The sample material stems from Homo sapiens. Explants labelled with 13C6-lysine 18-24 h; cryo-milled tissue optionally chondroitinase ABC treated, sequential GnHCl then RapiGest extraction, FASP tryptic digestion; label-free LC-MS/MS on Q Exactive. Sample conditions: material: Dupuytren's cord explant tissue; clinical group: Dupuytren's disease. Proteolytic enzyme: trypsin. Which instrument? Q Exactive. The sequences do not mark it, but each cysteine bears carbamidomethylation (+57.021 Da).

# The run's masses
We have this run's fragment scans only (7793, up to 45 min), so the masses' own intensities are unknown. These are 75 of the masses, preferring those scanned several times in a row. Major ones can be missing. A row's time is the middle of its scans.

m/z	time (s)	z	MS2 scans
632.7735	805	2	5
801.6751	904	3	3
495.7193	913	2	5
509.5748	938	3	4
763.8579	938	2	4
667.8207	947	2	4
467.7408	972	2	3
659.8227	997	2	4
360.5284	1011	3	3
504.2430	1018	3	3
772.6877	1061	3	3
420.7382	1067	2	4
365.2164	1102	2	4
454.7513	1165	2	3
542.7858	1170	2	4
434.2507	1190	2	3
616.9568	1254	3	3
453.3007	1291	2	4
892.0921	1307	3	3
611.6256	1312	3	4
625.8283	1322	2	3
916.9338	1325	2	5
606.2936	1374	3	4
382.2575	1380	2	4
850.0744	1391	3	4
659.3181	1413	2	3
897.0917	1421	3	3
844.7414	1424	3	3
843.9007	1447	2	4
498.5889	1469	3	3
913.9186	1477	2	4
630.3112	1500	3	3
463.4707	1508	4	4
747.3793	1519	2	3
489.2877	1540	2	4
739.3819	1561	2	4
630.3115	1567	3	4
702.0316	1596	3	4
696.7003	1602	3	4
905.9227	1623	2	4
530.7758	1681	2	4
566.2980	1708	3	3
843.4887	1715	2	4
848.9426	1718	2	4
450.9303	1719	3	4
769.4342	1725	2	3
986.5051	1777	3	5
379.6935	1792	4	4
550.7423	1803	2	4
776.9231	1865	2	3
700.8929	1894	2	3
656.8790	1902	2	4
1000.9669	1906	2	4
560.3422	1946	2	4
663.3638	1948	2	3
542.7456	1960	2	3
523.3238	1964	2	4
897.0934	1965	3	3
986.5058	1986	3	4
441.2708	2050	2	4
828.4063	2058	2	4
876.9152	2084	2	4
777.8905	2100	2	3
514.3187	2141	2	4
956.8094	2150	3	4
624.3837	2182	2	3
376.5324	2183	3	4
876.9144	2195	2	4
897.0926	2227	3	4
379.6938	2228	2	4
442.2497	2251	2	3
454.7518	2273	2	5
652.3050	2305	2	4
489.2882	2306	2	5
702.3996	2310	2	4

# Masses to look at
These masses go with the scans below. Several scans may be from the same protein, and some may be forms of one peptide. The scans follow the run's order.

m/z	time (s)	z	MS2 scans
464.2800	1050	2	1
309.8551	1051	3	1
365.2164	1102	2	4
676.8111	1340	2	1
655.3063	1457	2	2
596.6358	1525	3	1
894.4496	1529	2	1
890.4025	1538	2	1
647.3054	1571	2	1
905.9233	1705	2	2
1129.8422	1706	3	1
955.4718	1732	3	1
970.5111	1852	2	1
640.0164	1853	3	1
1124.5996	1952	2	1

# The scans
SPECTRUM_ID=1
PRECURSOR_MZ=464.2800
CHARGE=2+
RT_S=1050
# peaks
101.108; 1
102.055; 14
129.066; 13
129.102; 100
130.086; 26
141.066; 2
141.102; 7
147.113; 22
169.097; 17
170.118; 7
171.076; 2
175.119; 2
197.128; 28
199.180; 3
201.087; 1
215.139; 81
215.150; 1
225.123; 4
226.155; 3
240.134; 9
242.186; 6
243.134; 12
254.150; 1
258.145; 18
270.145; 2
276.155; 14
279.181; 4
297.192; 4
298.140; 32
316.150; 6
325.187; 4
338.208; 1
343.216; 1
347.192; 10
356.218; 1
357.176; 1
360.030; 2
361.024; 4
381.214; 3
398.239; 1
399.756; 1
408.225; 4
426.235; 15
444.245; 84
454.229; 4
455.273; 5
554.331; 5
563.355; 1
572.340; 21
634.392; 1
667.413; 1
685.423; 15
Peak identities:
y1 +K 147.11
y2 +E 276.16
y3 +A 347.19
y4 +P 444.25
y5 +K 572.34
y6 +I 685.42
y6(2+) 343.22
y7(2+) +I 399.76
b2 +EI 243.13
b3 +I 356.22
y1-H2O 129.10
y1-NH3 130.09
y2-H2O 258.15
y4-H2O 426.24
y5-H2O 554.33
y6-H2O 667.41
b2-H2O 225.12
b3-H2O 338.21
b5-H2O 563.36
b6-H2O 634.39
a1 102.06
a2 215.14
p-H2O(2+) 455.27
internal-PA-CO 141.10
internal-PA 169.10
internal-AE 201.09
internal-KP 226.16
internal-IK 242.19
internal-KPA 297.19
internal-PAE 298.14
K immonium 101.11
Putative peptide: EIIKPAEK
Confidence: confident
Protein: Periostin (POSTN, Q15063)

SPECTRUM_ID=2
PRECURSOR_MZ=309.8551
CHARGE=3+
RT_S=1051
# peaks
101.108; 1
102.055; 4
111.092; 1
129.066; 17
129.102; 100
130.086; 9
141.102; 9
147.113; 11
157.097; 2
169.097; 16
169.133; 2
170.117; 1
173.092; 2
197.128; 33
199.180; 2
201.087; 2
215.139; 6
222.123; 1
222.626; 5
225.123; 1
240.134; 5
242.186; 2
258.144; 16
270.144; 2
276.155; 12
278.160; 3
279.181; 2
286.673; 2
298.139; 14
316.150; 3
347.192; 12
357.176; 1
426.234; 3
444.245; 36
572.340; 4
Same neutral mass as scan 1, at another charge and at about the same time. Recurring here: that scan's y1, y2, y3, y4 and y5.
Peak identities:
y1 +K 147.11
y2 +E 276.16
y3 +A 347.19
y4 +P 444.25
y4(2+) 222.63
y5 +K 572.34
y5(2+) 286.67
y1-H2O 129.10
y1-NH3 130.09
y2-H2O 258.14
y4-H2O 426.23
y5-NH3(2+) 278.16
b2-H2O 225.12
a1 102.06
a2 215.14
internal-PAE 298.14
K immonium 101.11
Putative peptide: EIIKPAEK
Confidence: confident
Protein: Periostin (POSTN, Q15063)

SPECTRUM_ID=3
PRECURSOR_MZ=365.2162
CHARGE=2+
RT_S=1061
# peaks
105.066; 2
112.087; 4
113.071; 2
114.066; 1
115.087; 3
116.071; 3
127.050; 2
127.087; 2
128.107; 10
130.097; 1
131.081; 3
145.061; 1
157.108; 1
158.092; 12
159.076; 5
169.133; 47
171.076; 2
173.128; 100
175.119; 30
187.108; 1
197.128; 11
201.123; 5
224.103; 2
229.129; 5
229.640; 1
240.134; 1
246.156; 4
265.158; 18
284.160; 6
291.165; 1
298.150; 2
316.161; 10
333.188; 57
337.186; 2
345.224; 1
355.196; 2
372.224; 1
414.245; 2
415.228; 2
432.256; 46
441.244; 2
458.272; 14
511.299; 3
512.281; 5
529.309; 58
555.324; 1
Peak identities:
y1 +R 175.12
y2 +A 246.16
y3 +S 333.19
y4 +V 432.26
y5 +P 529.31
y5(2+) 265.16
b2 +SI 201.12
y1-H2O 157.11
y1-NH3 158.09
y2-NH3 229.13
y3-NH3 316.16
y4-H2O 414.25
y4-NH3 415.23
y5-H2O 511.30
y5-NH3 512.28
a2 173.13
internal-SA-CO 131.08
internal-SA 159.08
internal-PV-CO 169.13
internal-VS 187.11
internal-PV 197.13
internal-PVS 284.16
internal-PVSA 355.20
R-NH3 immonium 112.09
Putative peptide: SIPVSAR
Confidence: confident
Protein: Tenascin (TNC, P24821)

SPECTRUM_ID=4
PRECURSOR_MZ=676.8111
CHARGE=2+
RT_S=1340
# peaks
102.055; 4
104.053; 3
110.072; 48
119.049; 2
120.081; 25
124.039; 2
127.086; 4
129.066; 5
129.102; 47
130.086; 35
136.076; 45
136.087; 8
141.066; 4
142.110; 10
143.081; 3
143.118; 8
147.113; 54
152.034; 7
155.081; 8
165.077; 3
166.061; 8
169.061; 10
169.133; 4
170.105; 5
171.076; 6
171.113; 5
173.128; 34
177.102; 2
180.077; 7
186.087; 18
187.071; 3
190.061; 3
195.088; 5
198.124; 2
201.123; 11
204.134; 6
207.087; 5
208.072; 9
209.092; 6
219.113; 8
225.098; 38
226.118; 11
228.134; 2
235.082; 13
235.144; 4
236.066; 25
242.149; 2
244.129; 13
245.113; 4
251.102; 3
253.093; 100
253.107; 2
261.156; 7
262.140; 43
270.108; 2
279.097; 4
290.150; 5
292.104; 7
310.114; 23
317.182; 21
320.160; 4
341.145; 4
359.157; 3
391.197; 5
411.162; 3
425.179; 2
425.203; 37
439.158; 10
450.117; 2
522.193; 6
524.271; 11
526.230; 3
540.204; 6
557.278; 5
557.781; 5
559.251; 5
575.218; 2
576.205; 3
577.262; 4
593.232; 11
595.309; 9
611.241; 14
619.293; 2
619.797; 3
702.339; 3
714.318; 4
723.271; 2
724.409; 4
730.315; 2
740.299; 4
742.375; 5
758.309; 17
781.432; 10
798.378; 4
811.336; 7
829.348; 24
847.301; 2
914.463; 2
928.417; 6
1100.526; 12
Peak identities:
y1 +K 147.11
y2 +D 262.14
y3 +Y 425.20
y4 +V 524.27
y5 +A 595.31
y6 +F 742.38
y8 +TA 914.46
y10 +GE 1100.53
y11(2+) +H 619.29
b2 +DH 253.09
b3 +G 310.11
b4 +E 439.16
b5 +T 540.20
b6 +A 611.24
b7 +F 758.31
b8 +A 829.35
b9 +V 928.42
y1-H2O 129.10
y1-NH3 130.09
y2-H2O 244.13
y2-NH3 245.11
b2-H2O 235.08
b3-H2O 292.10
b5-H2O 522.19
b6-H2O 593.23
b7-H2O 740.30
b8-H2O 811.34
a2 225.10
a4 411.16
a7 730.32
internal-AV-CO 143.12
internal-GE-H2O 169.06
internal-AV 171.11
internal-GE 187.07
internal-HG 195.09
internal-AF 219.11
internal-YD-CO 251.10
internal-YD 279.10
internal-AFA 290.15
internal-TAF 320.16
internal-GETA 359.16
internal-TAFA 391.20
internal-HGET 425.18
E immonium 102.06
H immonium 110.07
F immonium 120.08
Y immonium 136.08
Putative peptide: DHGETAFAVYDK
Confidence: confident
Protein: Tenascin (TNC, P24821)

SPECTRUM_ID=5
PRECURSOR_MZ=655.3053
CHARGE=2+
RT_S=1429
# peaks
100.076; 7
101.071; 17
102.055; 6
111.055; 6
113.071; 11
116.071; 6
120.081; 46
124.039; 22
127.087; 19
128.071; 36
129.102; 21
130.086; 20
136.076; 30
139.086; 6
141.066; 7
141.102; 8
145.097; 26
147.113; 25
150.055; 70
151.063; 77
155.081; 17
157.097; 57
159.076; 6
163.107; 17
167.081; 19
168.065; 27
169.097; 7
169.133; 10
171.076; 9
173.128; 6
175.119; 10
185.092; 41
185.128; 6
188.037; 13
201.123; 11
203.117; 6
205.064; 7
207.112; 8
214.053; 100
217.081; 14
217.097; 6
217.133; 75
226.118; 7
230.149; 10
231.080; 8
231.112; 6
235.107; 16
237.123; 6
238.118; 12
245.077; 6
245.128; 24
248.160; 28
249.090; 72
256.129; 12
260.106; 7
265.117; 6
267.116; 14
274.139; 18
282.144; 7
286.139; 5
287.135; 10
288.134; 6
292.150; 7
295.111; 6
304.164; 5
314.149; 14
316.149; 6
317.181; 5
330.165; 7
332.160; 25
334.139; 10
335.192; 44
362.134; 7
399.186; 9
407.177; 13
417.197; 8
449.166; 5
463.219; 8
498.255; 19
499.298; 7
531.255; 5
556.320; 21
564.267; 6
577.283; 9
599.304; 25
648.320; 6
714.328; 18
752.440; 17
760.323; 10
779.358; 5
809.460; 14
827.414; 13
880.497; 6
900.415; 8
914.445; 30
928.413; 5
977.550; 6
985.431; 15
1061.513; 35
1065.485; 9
Peak identities:
y1 +K 147.11
y2 +T 248.16
y3 +S 335.19
y4 +Y 498.26
y5 +T 599.30
y6 +D 714.33
y7 +L 827.41
y8 +S 914.45
y9 +F 1061.51
y9(2+) 531.26
b2 +TM(+15.99) 249.09
y1-H2O 129.10
y1-NH3 130.09
y2-H2O 230.15
y3-H2O 317.18
b2-CH4SO 185.09
b2-H2O 231.08
b3-CH4SO 332.16
internal-SLD 316.15
internal-LDT 330.17
internal-SLDT 417.20
internal-FSLD 463.22
F immonium 120.08
Y immonium 136.08
Putative peptide: TM(+15.99)FSLDTYSTK
Confidence: confident
Protein: Collagen alpha-3(VI) chain (COL6A3, P12111)
Likely co-fragmented peptide: SGDRGETGPAGPAGPVGPVGAR, 3+, precursor 654.66. Ions: y1 175.12, y5 499.30, y6 556.32, y8 752.44, b8 760.32, y9 809.46, y10 880.50, b10 928.41, y11 977.55, b11 985.43

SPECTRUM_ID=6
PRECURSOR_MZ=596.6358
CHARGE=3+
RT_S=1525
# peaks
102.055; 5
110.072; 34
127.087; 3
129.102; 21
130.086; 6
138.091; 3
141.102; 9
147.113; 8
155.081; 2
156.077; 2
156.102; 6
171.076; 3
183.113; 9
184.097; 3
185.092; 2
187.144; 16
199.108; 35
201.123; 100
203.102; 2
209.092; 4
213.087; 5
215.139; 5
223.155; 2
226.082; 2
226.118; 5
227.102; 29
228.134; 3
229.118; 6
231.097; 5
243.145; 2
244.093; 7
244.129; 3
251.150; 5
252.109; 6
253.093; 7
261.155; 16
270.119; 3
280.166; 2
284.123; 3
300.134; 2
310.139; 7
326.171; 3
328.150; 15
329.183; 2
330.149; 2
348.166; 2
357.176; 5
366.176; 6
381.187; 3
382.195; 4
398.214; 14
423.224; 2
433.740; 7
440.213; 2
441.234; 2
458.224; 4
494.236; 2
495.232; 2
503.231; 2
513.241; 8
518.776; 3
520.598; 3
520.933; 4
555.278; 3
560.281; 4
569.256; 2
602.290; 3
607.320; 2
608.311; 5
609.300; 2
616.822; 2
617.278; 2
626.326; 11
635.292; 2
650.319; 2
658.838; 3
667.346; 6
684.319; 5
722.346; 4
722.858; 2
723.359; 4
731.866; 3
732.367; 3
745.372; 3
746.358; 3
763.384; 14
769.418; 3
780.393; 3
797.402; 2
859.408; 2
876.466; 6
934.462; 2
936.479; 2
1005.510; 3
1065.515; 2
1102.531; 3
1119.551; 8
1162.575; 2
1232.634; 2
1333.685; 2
Peak identities:
y1 +K 147.11
y2 +N 261.16
y3 +H 398.21
y4 +D 513.24
y5 +L 626.33
y6 +H 763.38
y6(2+) 382.20
y7 +L 876.47
y8 +E 1005.51
y9 +N 1119.55
y9(2+) 560.28
y10 +L 1232.63
y10(2+) 616.82
y11 +T 1333.69
y11(2+) 667.35
y12(2+) +E 731.87
y13(2+) +P 780.39
y13(3+) 520.60
b2 +DL 229.12
b3 +P 326.17
b10 1162.58
y1-H2O 129.10
y1-NH3 130.09
y2-H2O 243.15
y2-NH3 244.13
y3-NH3 381.19
y4-H2O 495.23
y5-H2O 608.31
y5-NH3 609.30
y6-H2O 745.37
y6-NH3 746.36
y9-NH3 1102.53
y11-NH3(2+) 658.84
y12-H2O(2+) 722.86
y12-NH3(2+) 723.36
a2 201.12
internal-TL-CO 187.14
internal-PE-CO 199.11
internal-ET-CO 203.10
internal-PE-H2O 209.09
internal-ET-H2O 213.09
internal-TL 215.14
internal-LH-CO 223.16
internal-NE-H2O 226.08
internal-PE 227.10
internal-LN 228.13
internal-ET 231.10
internal-NE 244.09
internal-LH 251.15
internal-HN 252.11
internal-DH 253.09
internal-PET-H2O 310.14
internal-PET 328.15
internal-TLN 329.18
internal-LNE 357.18
internal-HLD 366.18
internal-LPET 441.23
internal-ETLN 458.22
internal-NELH 494.24
internal-PETLN 555.28
internal-PETLNE 684.32
E immonium 102.06
H immonium 110.07
y13(3+)+i 520.93
y12(2+)+i 732.37
Putative peptide: DLPETLNELHLDHNK
Confidence: confident
Protein: Biglycan (BGN, P21810)

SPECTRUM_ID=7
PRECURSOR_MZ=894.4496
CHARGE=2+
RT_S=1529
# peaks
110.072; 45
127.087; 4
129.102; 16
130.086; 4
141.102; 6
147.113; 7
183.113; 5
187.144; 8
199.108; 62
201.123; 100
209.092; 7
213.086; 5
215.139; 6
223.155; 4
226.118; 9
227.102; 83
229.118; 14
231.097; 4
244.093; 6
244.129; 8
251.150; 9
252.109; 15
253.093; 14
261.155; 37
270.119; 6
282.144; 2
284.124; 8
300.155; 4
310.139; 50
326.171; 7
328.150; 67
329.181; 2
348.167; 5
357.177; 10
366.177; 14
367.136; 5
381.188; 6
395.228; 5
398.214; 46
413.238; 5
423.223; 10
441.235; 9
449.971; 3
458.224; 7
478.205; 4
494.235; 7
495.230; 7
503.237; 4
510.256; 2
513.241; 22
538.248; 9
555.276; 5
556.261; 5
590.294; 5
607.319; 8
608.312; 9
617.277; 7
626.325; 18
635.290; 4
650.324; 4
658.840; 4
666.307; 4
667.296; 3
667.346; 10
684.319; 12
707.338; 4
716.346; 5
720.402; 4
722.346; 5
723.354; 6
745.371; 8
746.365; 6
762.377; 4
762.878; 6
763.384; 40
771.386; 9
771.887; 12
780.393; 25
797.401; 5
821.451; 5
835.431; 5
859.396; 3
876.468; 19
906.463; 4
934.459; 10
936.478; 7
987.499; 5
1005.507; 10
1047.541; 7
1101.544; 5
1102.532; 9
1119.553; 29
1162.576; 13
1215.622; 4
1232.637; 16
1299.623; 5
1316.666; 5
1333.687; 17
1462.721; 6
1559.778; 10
The same neutral mass as scan 6, at another charge and at about the same time. Recurring here: scan 6's y6, y7, y8, y9, y10, y11, y11(2+) and y13(2+).
Peak identities:
y1 +K 147.11
y2 +N 261.16
y3 +H 398.21
y4 +D 513.24
y5 +L 626.33
y6 +H 763.38
y7 +L 876.47
y8 +E 1005.51
y9 +N 1119.55
y10 +L 1232.64
y11 +T 1333.69
y11(2+) 667.35
y12 +E 1462.72
y13 +P 1559.78
y13(2+) 780.39
b2 +DL 229.12
b3 +P 326.17
b5 +ET 556.26
b10 1162.58
y1-H2O 129.10
y1-NH3 130.09
y2-NH3 244.13
y3-NH3 381.19
y4-H2O 495.23
y5-H2O 608.31
y6-H2O 745.37
y6-NH3 746.37
y8-H2O 987.50
y9-H2O 1101.54
y9-NH3 1102.53
y11-NH3 1316.67
y12-NH3(2+) 723.35
y13-H2O(2+) 771.39
y13-NH3(2+) 771.89
b5-H2O 538.25
a2 201.12
internal-TL-CO 187.14
internal-PE-CO 199.11
internal-PE-H2O 209.09
internal-ET-H2O 213.09
internal-TL 215.14
internal-LH-CO 223.16
internal-PE 227.10
internal-ET 231.10
internal-NE 244.09
internal-LH 251.15
internal-HN 252.11
internal-DH 253.09
internal-PET-H2O 310.14
internal-PET 328.15
internal-TLN 329.18
internal-LNE 357.18
internal-HLD 366.18
internal-DHN 367.14
internal-LPET 441.24
internal-ETLN 458.22
internal-NELH 494.24
internal-HLDH 503.24
internal-PETLN 555.28
internal-PETLNE 684.32
H immonium 110.07
Putative peptide: DLPETLNELHLDHNK
Confidence: confident
Protein: Biglycan (BGN, P21810)

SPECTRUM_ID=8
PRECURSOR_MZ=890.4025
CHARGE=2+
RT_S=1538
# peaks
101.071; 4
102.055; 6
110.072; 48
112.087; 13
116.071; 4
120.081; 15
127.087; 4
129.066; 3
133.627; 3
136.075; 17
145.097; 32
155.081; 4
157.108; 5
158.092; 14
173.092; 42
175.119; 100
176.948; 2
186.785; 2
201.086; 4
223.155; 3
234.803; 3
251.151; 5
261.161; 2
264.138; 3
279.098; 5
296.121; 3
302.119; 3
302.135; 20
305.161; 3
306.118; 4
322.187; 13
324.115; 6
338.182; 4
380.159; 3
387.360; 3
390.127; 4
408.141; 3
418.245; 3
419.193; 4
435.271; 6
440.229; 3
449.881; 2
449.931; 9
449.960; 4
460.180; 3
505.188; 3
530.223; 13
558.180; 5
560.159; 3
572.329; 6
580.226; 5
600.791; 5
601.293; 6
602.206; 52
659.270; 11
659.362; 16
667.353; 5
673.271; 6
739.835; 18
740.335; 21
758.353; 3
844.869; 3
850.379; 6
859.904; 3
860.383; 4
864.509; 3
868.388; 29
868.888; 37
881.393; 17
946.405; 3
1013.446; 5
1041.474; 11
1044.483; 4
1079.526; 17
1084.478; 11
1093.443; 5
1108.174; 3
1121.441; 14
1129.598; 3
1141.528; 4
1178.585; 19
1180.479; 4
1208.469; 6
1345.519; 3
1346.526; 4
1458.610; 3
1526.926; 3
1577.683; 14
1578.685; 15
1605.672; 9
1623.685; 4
Peak identities:
y1 +R 175.12
y2 +F 322.19
y3 +L 435.27
y4 +H 572.33
y5 +S 659.36
y9 1079.53
y10 +V 1178.59
y12(2+) +YD(+21.98) 739.84
b2 +TA 173.09
b3 +E 302.14
b5 +YD(+21.98) 602.21
b10 1121.44
b11 +S 1208.47
b12 +H 1345.52
b12(2+) 673.27
b13 +L 1458.61
b14 +F 1605.67
y1-H2O 157.11
y1-NH3 158.09
y2-NH3 305.16
y3-NH3 418.25
b2-H2O 155.08
a2 145.10
a10 1093.44
a11 1180.48
a14 1577.68
p-H2O(2+) 881.39
internal-AE 201.09
internal-HL-CO 223.16
internal-HL 251.15
internal-LF 261.16
internal-SHL 338.18
E immonium 102.06
H immonium 110.07
R-NH3 immonium 112.09
F immonium 120.08
Y immonium 136.08
y12(2+)+i 740.34
b12+i 1346.53
a14+i 1578.69
Putative peptide: TAEYDVAYGESHLFR with a sodium ion in place of a proton (+21.982 Da); the site is not settled
Confidence: fairly confident
Protein: Collagen alpha-1(VI) chain (COL6A1, P12109)

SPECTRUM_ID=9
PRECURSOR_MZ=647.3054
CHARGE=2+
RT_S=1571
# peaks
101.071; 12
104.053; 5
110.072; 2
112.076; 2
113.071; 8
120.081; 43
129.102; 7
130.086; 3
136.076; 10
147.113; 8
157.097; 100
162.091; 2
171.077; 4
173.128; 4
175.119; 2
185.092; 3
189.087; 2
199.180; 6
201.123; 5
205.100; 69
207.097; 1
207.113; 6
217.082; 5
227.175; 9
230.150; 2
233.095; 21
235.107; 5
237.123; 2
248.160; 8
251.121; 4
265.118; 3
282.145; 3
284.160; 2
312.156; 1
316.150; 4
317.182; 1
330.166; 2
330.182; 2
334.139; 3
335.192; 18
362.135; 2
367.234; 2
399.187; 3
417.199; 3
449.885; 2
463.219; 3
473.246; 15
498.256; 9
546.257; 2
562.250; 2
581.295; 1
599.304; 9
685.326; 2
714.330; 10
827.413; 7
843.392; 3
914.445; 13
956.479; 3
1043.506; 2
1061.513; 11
Against scan 5, this peptide measures about 16.00 Da lighter. Shared peaks include that scan's y2, y3, y4, y5, y6, y7, y8 and y9. Moved by the same mass: scan 5's b2 to 233.10.
Peak identities:
y1 +K 147.11
y2 +T 248.16
y3 +S 335.19
y4 +Y 498.26
y5 +T 599.30
y6 +D 714.33
y7 +L 827.41
y8 +S 914.45
y9 +F 1061.51
b2 +TM 233.10
y1-H2O 129.10
y1-NH3 130.09
y2-H2O 230.15
y3-H2O 317.18
y5-H2O 581.30
y9-H2O 1043.51
a2 205.10
internal-ST-H2O 171.08
internal-SL-CO 173.13
internal-ST 189.09
internal-SL 201.12
internal-FS-CO 207.11
internal-DT 217.08
internal-FS 235.11
internal-TY-CO 237.12
internal-TY 265.12
internal-LDT-H2O 312.16
internal-SLD 316.15
internal-LDT 330.17
internal-SLDT 417.20
internal-FSLD 463.22
M immonium 104.05
F immonium 120.08
Y immonium 136.08
Putative peptide: TMFSLDTYSTK
Confidence: confident
Protein: Collagen alpha-3(VI) chain (COL6A3, P12111)

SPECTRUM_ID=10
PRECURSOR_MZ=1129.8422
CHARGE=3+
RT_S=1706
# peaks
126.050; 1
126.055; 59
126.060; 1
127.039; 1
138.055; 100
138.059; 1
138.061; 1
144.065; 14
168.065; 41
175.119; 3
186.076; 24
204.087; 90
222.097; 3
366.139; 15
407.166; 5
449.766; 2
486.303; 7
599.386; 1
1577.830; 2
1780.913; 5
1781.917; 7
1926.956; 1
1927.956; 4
Peak identities:
y1 +R 175.12
y4 +PTL 486.30
y5 +L 599.39
HexNAc fragment oxonium 138.06
HexNAc fragment oxonium 144.07
HexNAc-2H2O oxonium 168.07
HexNAc-H2O oxonium 186.08
HexNAc oxonium 204.09
HexHexNAc oxonium 366.14
Y0 1577.83
Y1 1780.91
Y1+Fuc 1926.96
Y1+i 1781.92
Putative peptide: MIEN(+1809.67)GSLSFLPTLR
Confidence: fairly confident
Protein: Biglycan (BGN, P21810)

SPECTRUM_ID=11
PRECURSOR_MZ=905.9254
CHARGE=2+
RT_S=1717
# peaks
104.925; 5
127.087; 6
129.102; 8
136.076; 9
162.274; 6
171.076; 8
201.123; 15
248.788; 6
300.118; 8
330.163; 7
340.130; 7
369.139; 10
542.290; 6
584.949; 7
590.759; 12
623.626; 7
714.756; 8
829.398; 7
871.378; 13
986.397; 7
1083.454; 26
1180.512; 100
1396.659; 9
Peak identities:
y6 871.38
y7 +D 986.40
y8 +P 1083.45
y9 +P 1180.51
y9(2+) 590.76
b2 +IS 201.12
b3 +E 330.16
Y immonium 136.08
Putative peptide: ISETSLPPDMYECLR
Confidence: fairly confident
Protein: Lumican (LUM, P51884)

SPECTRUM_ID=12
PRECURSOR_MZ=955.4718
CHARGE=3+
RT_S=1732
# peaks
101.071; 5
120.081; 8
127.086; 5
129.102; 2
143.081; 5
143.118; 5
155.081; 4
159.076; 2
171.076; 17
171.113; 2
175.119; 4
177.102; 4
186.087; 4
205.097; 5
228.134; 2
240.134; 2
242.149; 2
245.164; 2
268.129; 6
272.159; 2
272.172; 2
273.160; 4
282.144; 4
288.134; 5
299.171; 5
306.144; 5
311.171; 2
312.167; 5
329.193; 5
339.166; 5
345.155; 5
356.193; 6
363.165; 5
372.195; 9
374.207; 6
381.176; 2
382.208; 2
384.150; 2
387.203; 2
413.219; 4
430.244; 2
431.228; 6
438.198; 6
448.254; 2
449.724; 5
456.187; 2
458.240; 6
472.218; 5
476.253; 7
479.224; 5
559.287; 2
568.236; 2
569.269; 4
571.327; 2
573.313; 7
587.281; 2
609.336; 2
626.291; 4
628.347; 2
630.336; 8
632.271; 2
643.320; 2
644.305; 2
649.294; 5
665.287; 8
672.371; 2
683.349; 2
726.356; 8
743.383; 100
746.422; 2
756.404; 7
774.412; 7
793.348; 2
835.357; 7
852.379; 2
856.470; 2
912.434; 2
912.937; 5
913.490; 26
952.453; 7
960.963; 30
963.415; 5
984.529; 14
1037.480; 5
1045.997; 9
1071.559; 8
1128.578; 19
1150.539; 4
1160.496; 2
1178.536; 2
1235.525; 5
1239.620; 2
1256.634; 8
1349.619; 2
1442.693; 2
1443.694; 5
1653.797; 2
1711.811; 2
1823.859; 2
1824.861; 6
Peak identities:
y1 +R 175.12
y2 +P 272.17
y3 +G 329.19
y5 +PF 573.31
y6 +G 630.34
y7 +P(+15.99) 743.38
y7(2+) 372.20
y8 +I 856.47
y9 +G 913.49
y10 +A 984.53
y11 +S 1071.56
y12 +G 1128.58
y13 +Q 1256.63
y15 +GE 1442.69
y17 +PN 1653.80
y19 +P(+15.99)G 1823.86
y19(2+) 912.43
y20(2+) +P 960.96
y22(2+) +P(+15.99)G 1046.00
b2 +GF 205.10
b3 +T 306.14
b4 +G 363.17
b5 +L 476.25
b8 +QGL 774.41
y3-NH3 312.17
y7-NH3 726.36
y13-NH3 1239.62
y20-NH3(2+) 952.45
y22-NH3(2+) 1037.48
b3-H2O 288.13
b4-H2O 345.16
b5-H2O 458.24
b6-NH3 587.28
b7-H2O 643.32
b7-NH3 644.31
b8-H2O 756.40
a2 177.10
a5 448.25
a8 746.42
internal-GP-CO 127.09
internal-P(+15.99)G-CO 143.08
internal-GL-CO 143.12
internal-GP 155.08
internal-TG 159.08
internal-P(+15.99)G 171.08
internal-GL 171.11
internal-QG 186.09
internal-LQ 242.15
internal-P(+15.99)GP 268.13
internal-TGL 272.16
internal-GLQ 299.17
internal-GLQG 356.19
internal-P(+15.99)GPP(+15.99) 381.18
internal-P(+15.99)GPP(+15.99)G 438.20
internal-P(+15.99)GPFG 472.22
internal-PP(+15.99)GPN 479.22
internal-P(+15.99)GPNGE 568.24
internal-P(+15.99)GPFGP 569.27
Q immonium 101.07
F immonium 120.08
Putative peptide: GFTGLQGLP(+15.99)GPP(+15.99)GPNGEQGSAGIP(+15.99)GPFGPR
Confidence: leaning
Protein: Collagen alpha-2(V) chain (COL5A2, P05997), if the peptide is right

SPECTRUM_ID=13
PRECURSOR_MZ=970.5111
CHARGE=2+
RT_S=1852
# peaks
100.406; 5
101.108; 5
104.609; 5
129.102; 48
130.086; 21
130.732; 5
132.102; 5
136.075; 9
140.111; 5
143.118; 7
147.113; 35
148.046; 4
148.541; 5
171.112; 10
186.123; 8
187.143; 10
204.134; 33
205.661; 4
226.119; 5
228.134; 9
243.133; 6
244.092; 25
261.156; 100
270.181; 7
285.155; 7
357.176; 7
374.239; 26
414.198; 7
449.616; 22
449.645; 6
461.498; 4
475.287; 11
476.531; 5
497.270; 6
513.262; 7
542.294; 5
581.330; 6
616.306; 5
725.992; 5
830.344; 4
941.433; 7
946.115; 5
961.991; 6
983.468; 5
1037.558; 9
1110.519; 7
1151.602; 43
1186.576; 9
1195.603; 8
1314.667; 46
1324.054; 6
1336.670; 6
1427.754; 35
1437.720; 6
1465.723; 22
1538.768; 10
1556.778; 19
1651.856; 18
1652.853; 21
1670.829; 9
Peak identities: none made
Putative peptide: no reliable match

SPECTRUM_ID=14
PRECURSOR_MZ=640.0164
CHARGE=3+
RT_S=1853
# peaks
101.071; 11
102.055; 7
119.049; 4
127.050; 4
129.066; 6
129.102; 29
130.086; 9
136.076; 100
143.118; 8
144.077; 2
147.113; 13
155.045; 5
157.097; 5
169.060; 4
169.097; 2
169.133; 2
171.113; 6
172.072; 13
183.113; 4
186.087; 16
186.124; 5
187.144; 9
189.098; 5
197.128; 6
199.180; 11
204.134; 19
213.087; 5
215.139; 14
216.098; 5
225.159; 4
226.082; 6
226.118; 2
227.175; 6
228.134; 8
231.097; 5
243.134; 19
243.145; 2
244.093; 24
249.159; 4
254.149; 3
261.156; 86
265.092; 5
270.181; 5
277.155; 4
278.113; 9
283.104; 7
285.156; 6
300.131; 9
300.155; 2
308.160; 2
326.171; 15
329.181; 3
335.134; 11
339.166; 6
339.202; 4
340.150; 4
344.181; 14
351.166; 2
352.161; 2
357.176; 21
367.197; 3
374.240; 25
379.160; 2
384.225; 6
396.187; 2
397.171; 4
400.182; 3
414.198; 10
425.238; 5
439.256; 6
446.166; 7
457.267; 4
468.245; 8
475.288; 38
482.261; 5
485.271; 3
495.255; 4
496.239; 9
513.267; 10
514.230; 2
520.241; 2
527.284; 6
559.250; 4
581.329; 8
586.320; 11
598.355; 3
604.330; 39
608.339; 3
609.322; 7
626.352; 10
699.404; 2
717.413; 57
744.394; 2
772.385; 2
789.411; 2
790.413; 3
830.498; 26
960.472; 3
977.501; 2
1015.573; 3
Peak identities:
y1 +K 147.11
y2 +G 204.13
y3 +G 261.16
y4 +I 374.24
y5 +T 475.29
y6 +E 604.33
y7 +L 717.41
y8 +I 830.50
y10 +GQ 1015.57
b2 +VG 157.10
b3 +L 270.18
b4 +N 384.23
b5 +E 513.27
b6 +L 626.35
b7 +Y 789.41
b9 +NG 960.47
y1-NH3 130.09
y2-H2O 186.12
y3-H2O 243.15
y6-H2O 586.32
y7-H2O 699.40
b4-NH3 367.20
b5-H2O 495.26
b5-NH3 496.24
b6-H2O 608.34
b6-NH3 609.32
b7-NH3 772.39
a2 129.10
a5 485.27
a6 598.36
internal-GL-CO 143.12
internal-NG-CO 144.08
internal-GL 171.11
internal-NG 172.07
internal-GQ 186.09
internal-TI-CO 187.14
internal-TI-H2O 197.13
internal-IL-CO 199.18
internal-ET-H2O 213.09
internal-TI 215.14
internal-NE-CO 216.10
internal-NE-H2O 226.08
internal-IL 227.18
internal-LN 228.13
internal-ET 231.10
internal-EL 243.13
internal-NE 244.09
internal-LY-CO 249.16
internal-LY 277.16
internal-YN 278.11
internal-GLN 285.16
internal-NGQ 300.13
internal-LET-H2O 326.17
internal-TIGG 329.18
internal-YNG 335.13
internal-LNE-H2O 339.17
internal-LET 344.18
internal-LNE 357.18
internal-GLNE 414.20
internal-ILET 457.27
internal-NELY 520.24
Q immonium 101.07
E immonium 102.06
Y immonium 136.08
Putative peptide: VGLNELYNGQILETIGGK
Confidence: confident
Protein: Periostin (POSTN, Q15063)

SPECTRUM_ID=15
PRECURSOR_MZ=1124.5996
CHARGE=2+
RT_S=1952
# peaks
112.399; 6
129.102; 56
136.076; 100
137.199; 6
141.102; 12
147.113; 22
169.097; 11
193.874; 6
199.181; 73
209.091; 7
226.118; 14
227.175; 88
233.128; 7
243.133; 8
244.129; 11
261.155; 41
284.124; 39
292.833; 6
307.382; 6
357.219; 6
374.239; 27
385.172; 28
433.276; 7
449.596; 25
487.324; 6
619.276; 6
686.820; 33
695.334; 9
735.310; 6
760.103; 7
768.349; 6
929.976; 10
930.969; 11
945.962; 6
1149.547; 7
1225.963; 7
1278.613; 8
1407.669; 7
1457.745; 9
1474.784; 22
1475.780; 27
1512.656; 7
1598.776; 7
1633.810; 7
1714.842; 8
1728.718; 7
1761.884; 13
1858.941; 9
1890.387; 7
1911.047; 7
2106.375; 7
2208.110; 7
Peak identities:
y1 +K 147.11
y2 +N 261.16
y3 +L 374.24
y4 +I 487.32
y13 1474.78
y17 1858.94
y17(2+) 929.98
b2 +LL 227.18
b16 1761.88
y1-H2O 129.10
y2-NH3 244.13
y13-NH3 1457.75
a2 199.18
internal-PA-CO 141.10
internal-PA 169.10
internal-LE 243.13
internal-PAD 284.12
internal-PADT 385.17
Y immonium 136.08
y13+i 1475.78
Putative peptide: LLYPADTPVGNDQLLEILNK + a sodium ion in place of a proton (+21.982 Da) (site open)
Confidence: tentative
Protein: Periostin (POSTN, Q15063), if the peptide is right

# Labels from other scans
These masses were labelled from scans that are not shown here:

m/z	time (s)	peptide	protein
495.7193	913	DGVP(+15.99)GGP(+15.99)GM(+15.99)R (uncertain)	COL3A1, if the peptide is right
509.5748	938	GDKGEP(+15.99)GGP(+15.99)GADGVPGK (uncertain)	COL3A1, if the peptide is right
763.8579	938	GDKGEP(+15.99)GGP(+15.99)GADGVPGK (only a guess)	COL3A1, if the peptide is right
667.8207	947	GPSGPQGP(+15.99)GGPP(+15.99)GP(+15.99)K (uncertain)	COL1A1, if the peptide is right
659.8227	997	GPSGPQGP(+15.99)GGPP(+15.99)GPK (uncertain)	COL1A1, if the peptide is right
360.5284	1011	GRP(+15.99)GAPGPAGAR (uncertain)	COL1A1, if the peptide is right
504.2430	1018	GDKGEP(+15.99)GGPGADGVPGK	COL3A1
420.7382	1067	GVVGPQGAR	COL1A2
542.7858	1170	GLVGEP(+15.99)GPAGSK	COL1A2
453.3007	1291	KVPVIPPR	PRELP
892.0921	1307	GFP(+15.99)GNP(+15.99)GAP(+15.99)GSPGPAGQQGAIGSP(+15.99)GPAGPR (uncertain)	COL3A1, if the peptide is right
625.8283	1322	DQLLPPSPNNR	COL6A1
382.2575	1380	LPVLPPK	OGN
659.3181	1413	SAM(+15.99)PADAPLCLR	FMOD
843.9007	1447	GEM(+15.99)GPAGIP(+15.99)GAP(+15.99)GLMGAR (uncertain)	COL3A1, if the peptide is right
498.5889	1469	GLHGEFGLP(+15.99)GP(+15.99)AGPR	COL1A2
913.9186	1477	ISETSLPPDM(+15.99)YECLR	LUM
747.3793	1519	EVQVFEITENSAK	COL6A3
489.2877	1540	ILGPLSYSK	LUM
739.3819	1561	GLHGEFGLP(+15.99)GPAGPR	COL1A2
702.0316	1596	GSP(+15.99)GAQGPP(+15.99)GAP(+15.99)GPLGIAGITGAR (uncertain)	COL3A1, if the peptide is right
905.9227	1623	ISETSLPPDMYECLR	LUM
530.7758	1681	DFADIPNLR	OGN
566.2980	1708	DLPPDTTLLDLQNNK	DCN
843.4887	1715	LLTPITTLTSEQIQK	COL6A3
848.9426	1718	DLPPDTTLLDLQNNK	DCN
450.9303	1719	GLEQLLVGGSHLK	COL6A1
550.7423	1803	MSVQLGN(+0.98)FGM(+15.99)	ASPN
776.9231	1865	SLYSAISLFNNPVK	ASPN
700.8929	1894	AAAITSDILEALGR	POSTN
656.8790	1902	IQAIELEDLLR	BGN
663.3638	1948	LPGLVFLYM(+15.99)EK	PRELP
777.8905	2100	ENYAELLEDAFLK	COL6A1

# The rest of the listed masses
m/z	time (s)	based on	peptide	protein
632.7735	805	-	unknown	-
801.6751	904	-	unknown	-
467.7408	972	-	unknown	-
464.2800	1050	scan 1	EIIKPAEK	POSTN
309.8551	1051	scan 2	EIIKPAEK	POSTN
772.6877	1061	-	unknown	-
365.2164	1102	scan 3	SIPVSAR	TNC
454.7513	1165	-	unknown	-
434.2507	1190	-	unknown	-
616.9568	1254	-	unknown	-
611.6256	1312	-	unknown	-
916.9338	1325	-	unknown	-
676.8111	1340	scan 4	DHGETAFAVYDK	TNC
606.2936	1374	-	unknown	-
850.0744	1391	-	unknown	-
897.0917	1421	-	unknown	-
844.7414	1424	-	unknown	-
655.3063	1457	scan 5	TM(+15.99)FSLDTYSTK	COL6A3
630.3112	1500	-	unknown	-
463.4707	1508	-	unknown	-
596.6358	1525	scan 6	DLPETLNELHLDHNK	BGN
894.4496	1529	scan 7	DLPETLNELHLDHNK	BGN
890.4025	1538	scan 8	TAEYDVAYGESHLFR plus a sodium ion in place of a proton (+21.982 Da), site not determined	COL6A1
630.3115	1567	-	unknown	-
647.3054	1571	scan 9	TMFSLDTYSTK	COL6A3
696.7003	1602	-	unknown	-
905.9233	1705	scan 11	ISETSLPPDMYECLR	LUM
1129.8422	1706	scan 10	MIEN(+1809.67)GSLSFLPTLR	BGN
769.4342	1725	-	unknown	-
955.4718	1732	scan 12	GFTGLQGLP(+15.99)GPP(+15.99)GPNGEQGSAGIP(+15.99)GPFGPR (uncertain)	COL5A2, if the peptide is right
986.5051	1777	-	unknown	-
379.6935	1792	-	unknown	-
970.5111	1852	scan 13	unknown	-
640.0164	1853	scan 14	VGLNELYNGQILETIGGK	POSTN
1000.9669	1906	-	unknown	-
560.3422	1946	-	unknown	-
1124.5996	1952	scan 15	LLYPADTPVGNDQLLEILNK with a sodium ion in place of a proton (+21.982 Da); the site is not settled (only a guess)	POSTN, if the peptide is right
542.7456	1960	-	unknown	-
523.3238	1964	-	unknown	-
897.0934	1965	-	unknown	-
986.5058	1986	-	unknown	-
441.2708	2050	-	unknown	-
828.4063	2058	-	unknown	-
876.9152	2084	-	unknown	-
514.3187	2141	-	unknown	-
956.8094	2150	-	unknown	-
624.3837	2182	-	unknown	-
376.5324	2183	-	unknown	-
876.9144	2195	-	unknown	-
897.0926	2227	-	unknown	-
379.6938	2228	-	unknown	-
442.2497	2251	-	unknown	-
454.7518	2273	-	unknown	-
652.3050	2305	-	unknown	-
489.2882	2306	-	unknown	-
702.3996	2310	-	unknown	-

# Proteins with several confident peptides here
- Scans 1, 2 and 14: 2 peptides of Periostin (POSTN, Q15063). These scans cover residues 438-455 and 490-497 of its 836 residues. Scan 15 may belong here too.
- Scans 3 and 4: 2 peptides of Tenascin (TNC, P24821). These scans cover residues 701-707 and 2078-2089 of its 2201 residues.
- Scans 6, 7 and 10: 2 peptides of Biglycan (BGN, P21810). These scans cover residues 226-240 and 267-280 of its 368 residues.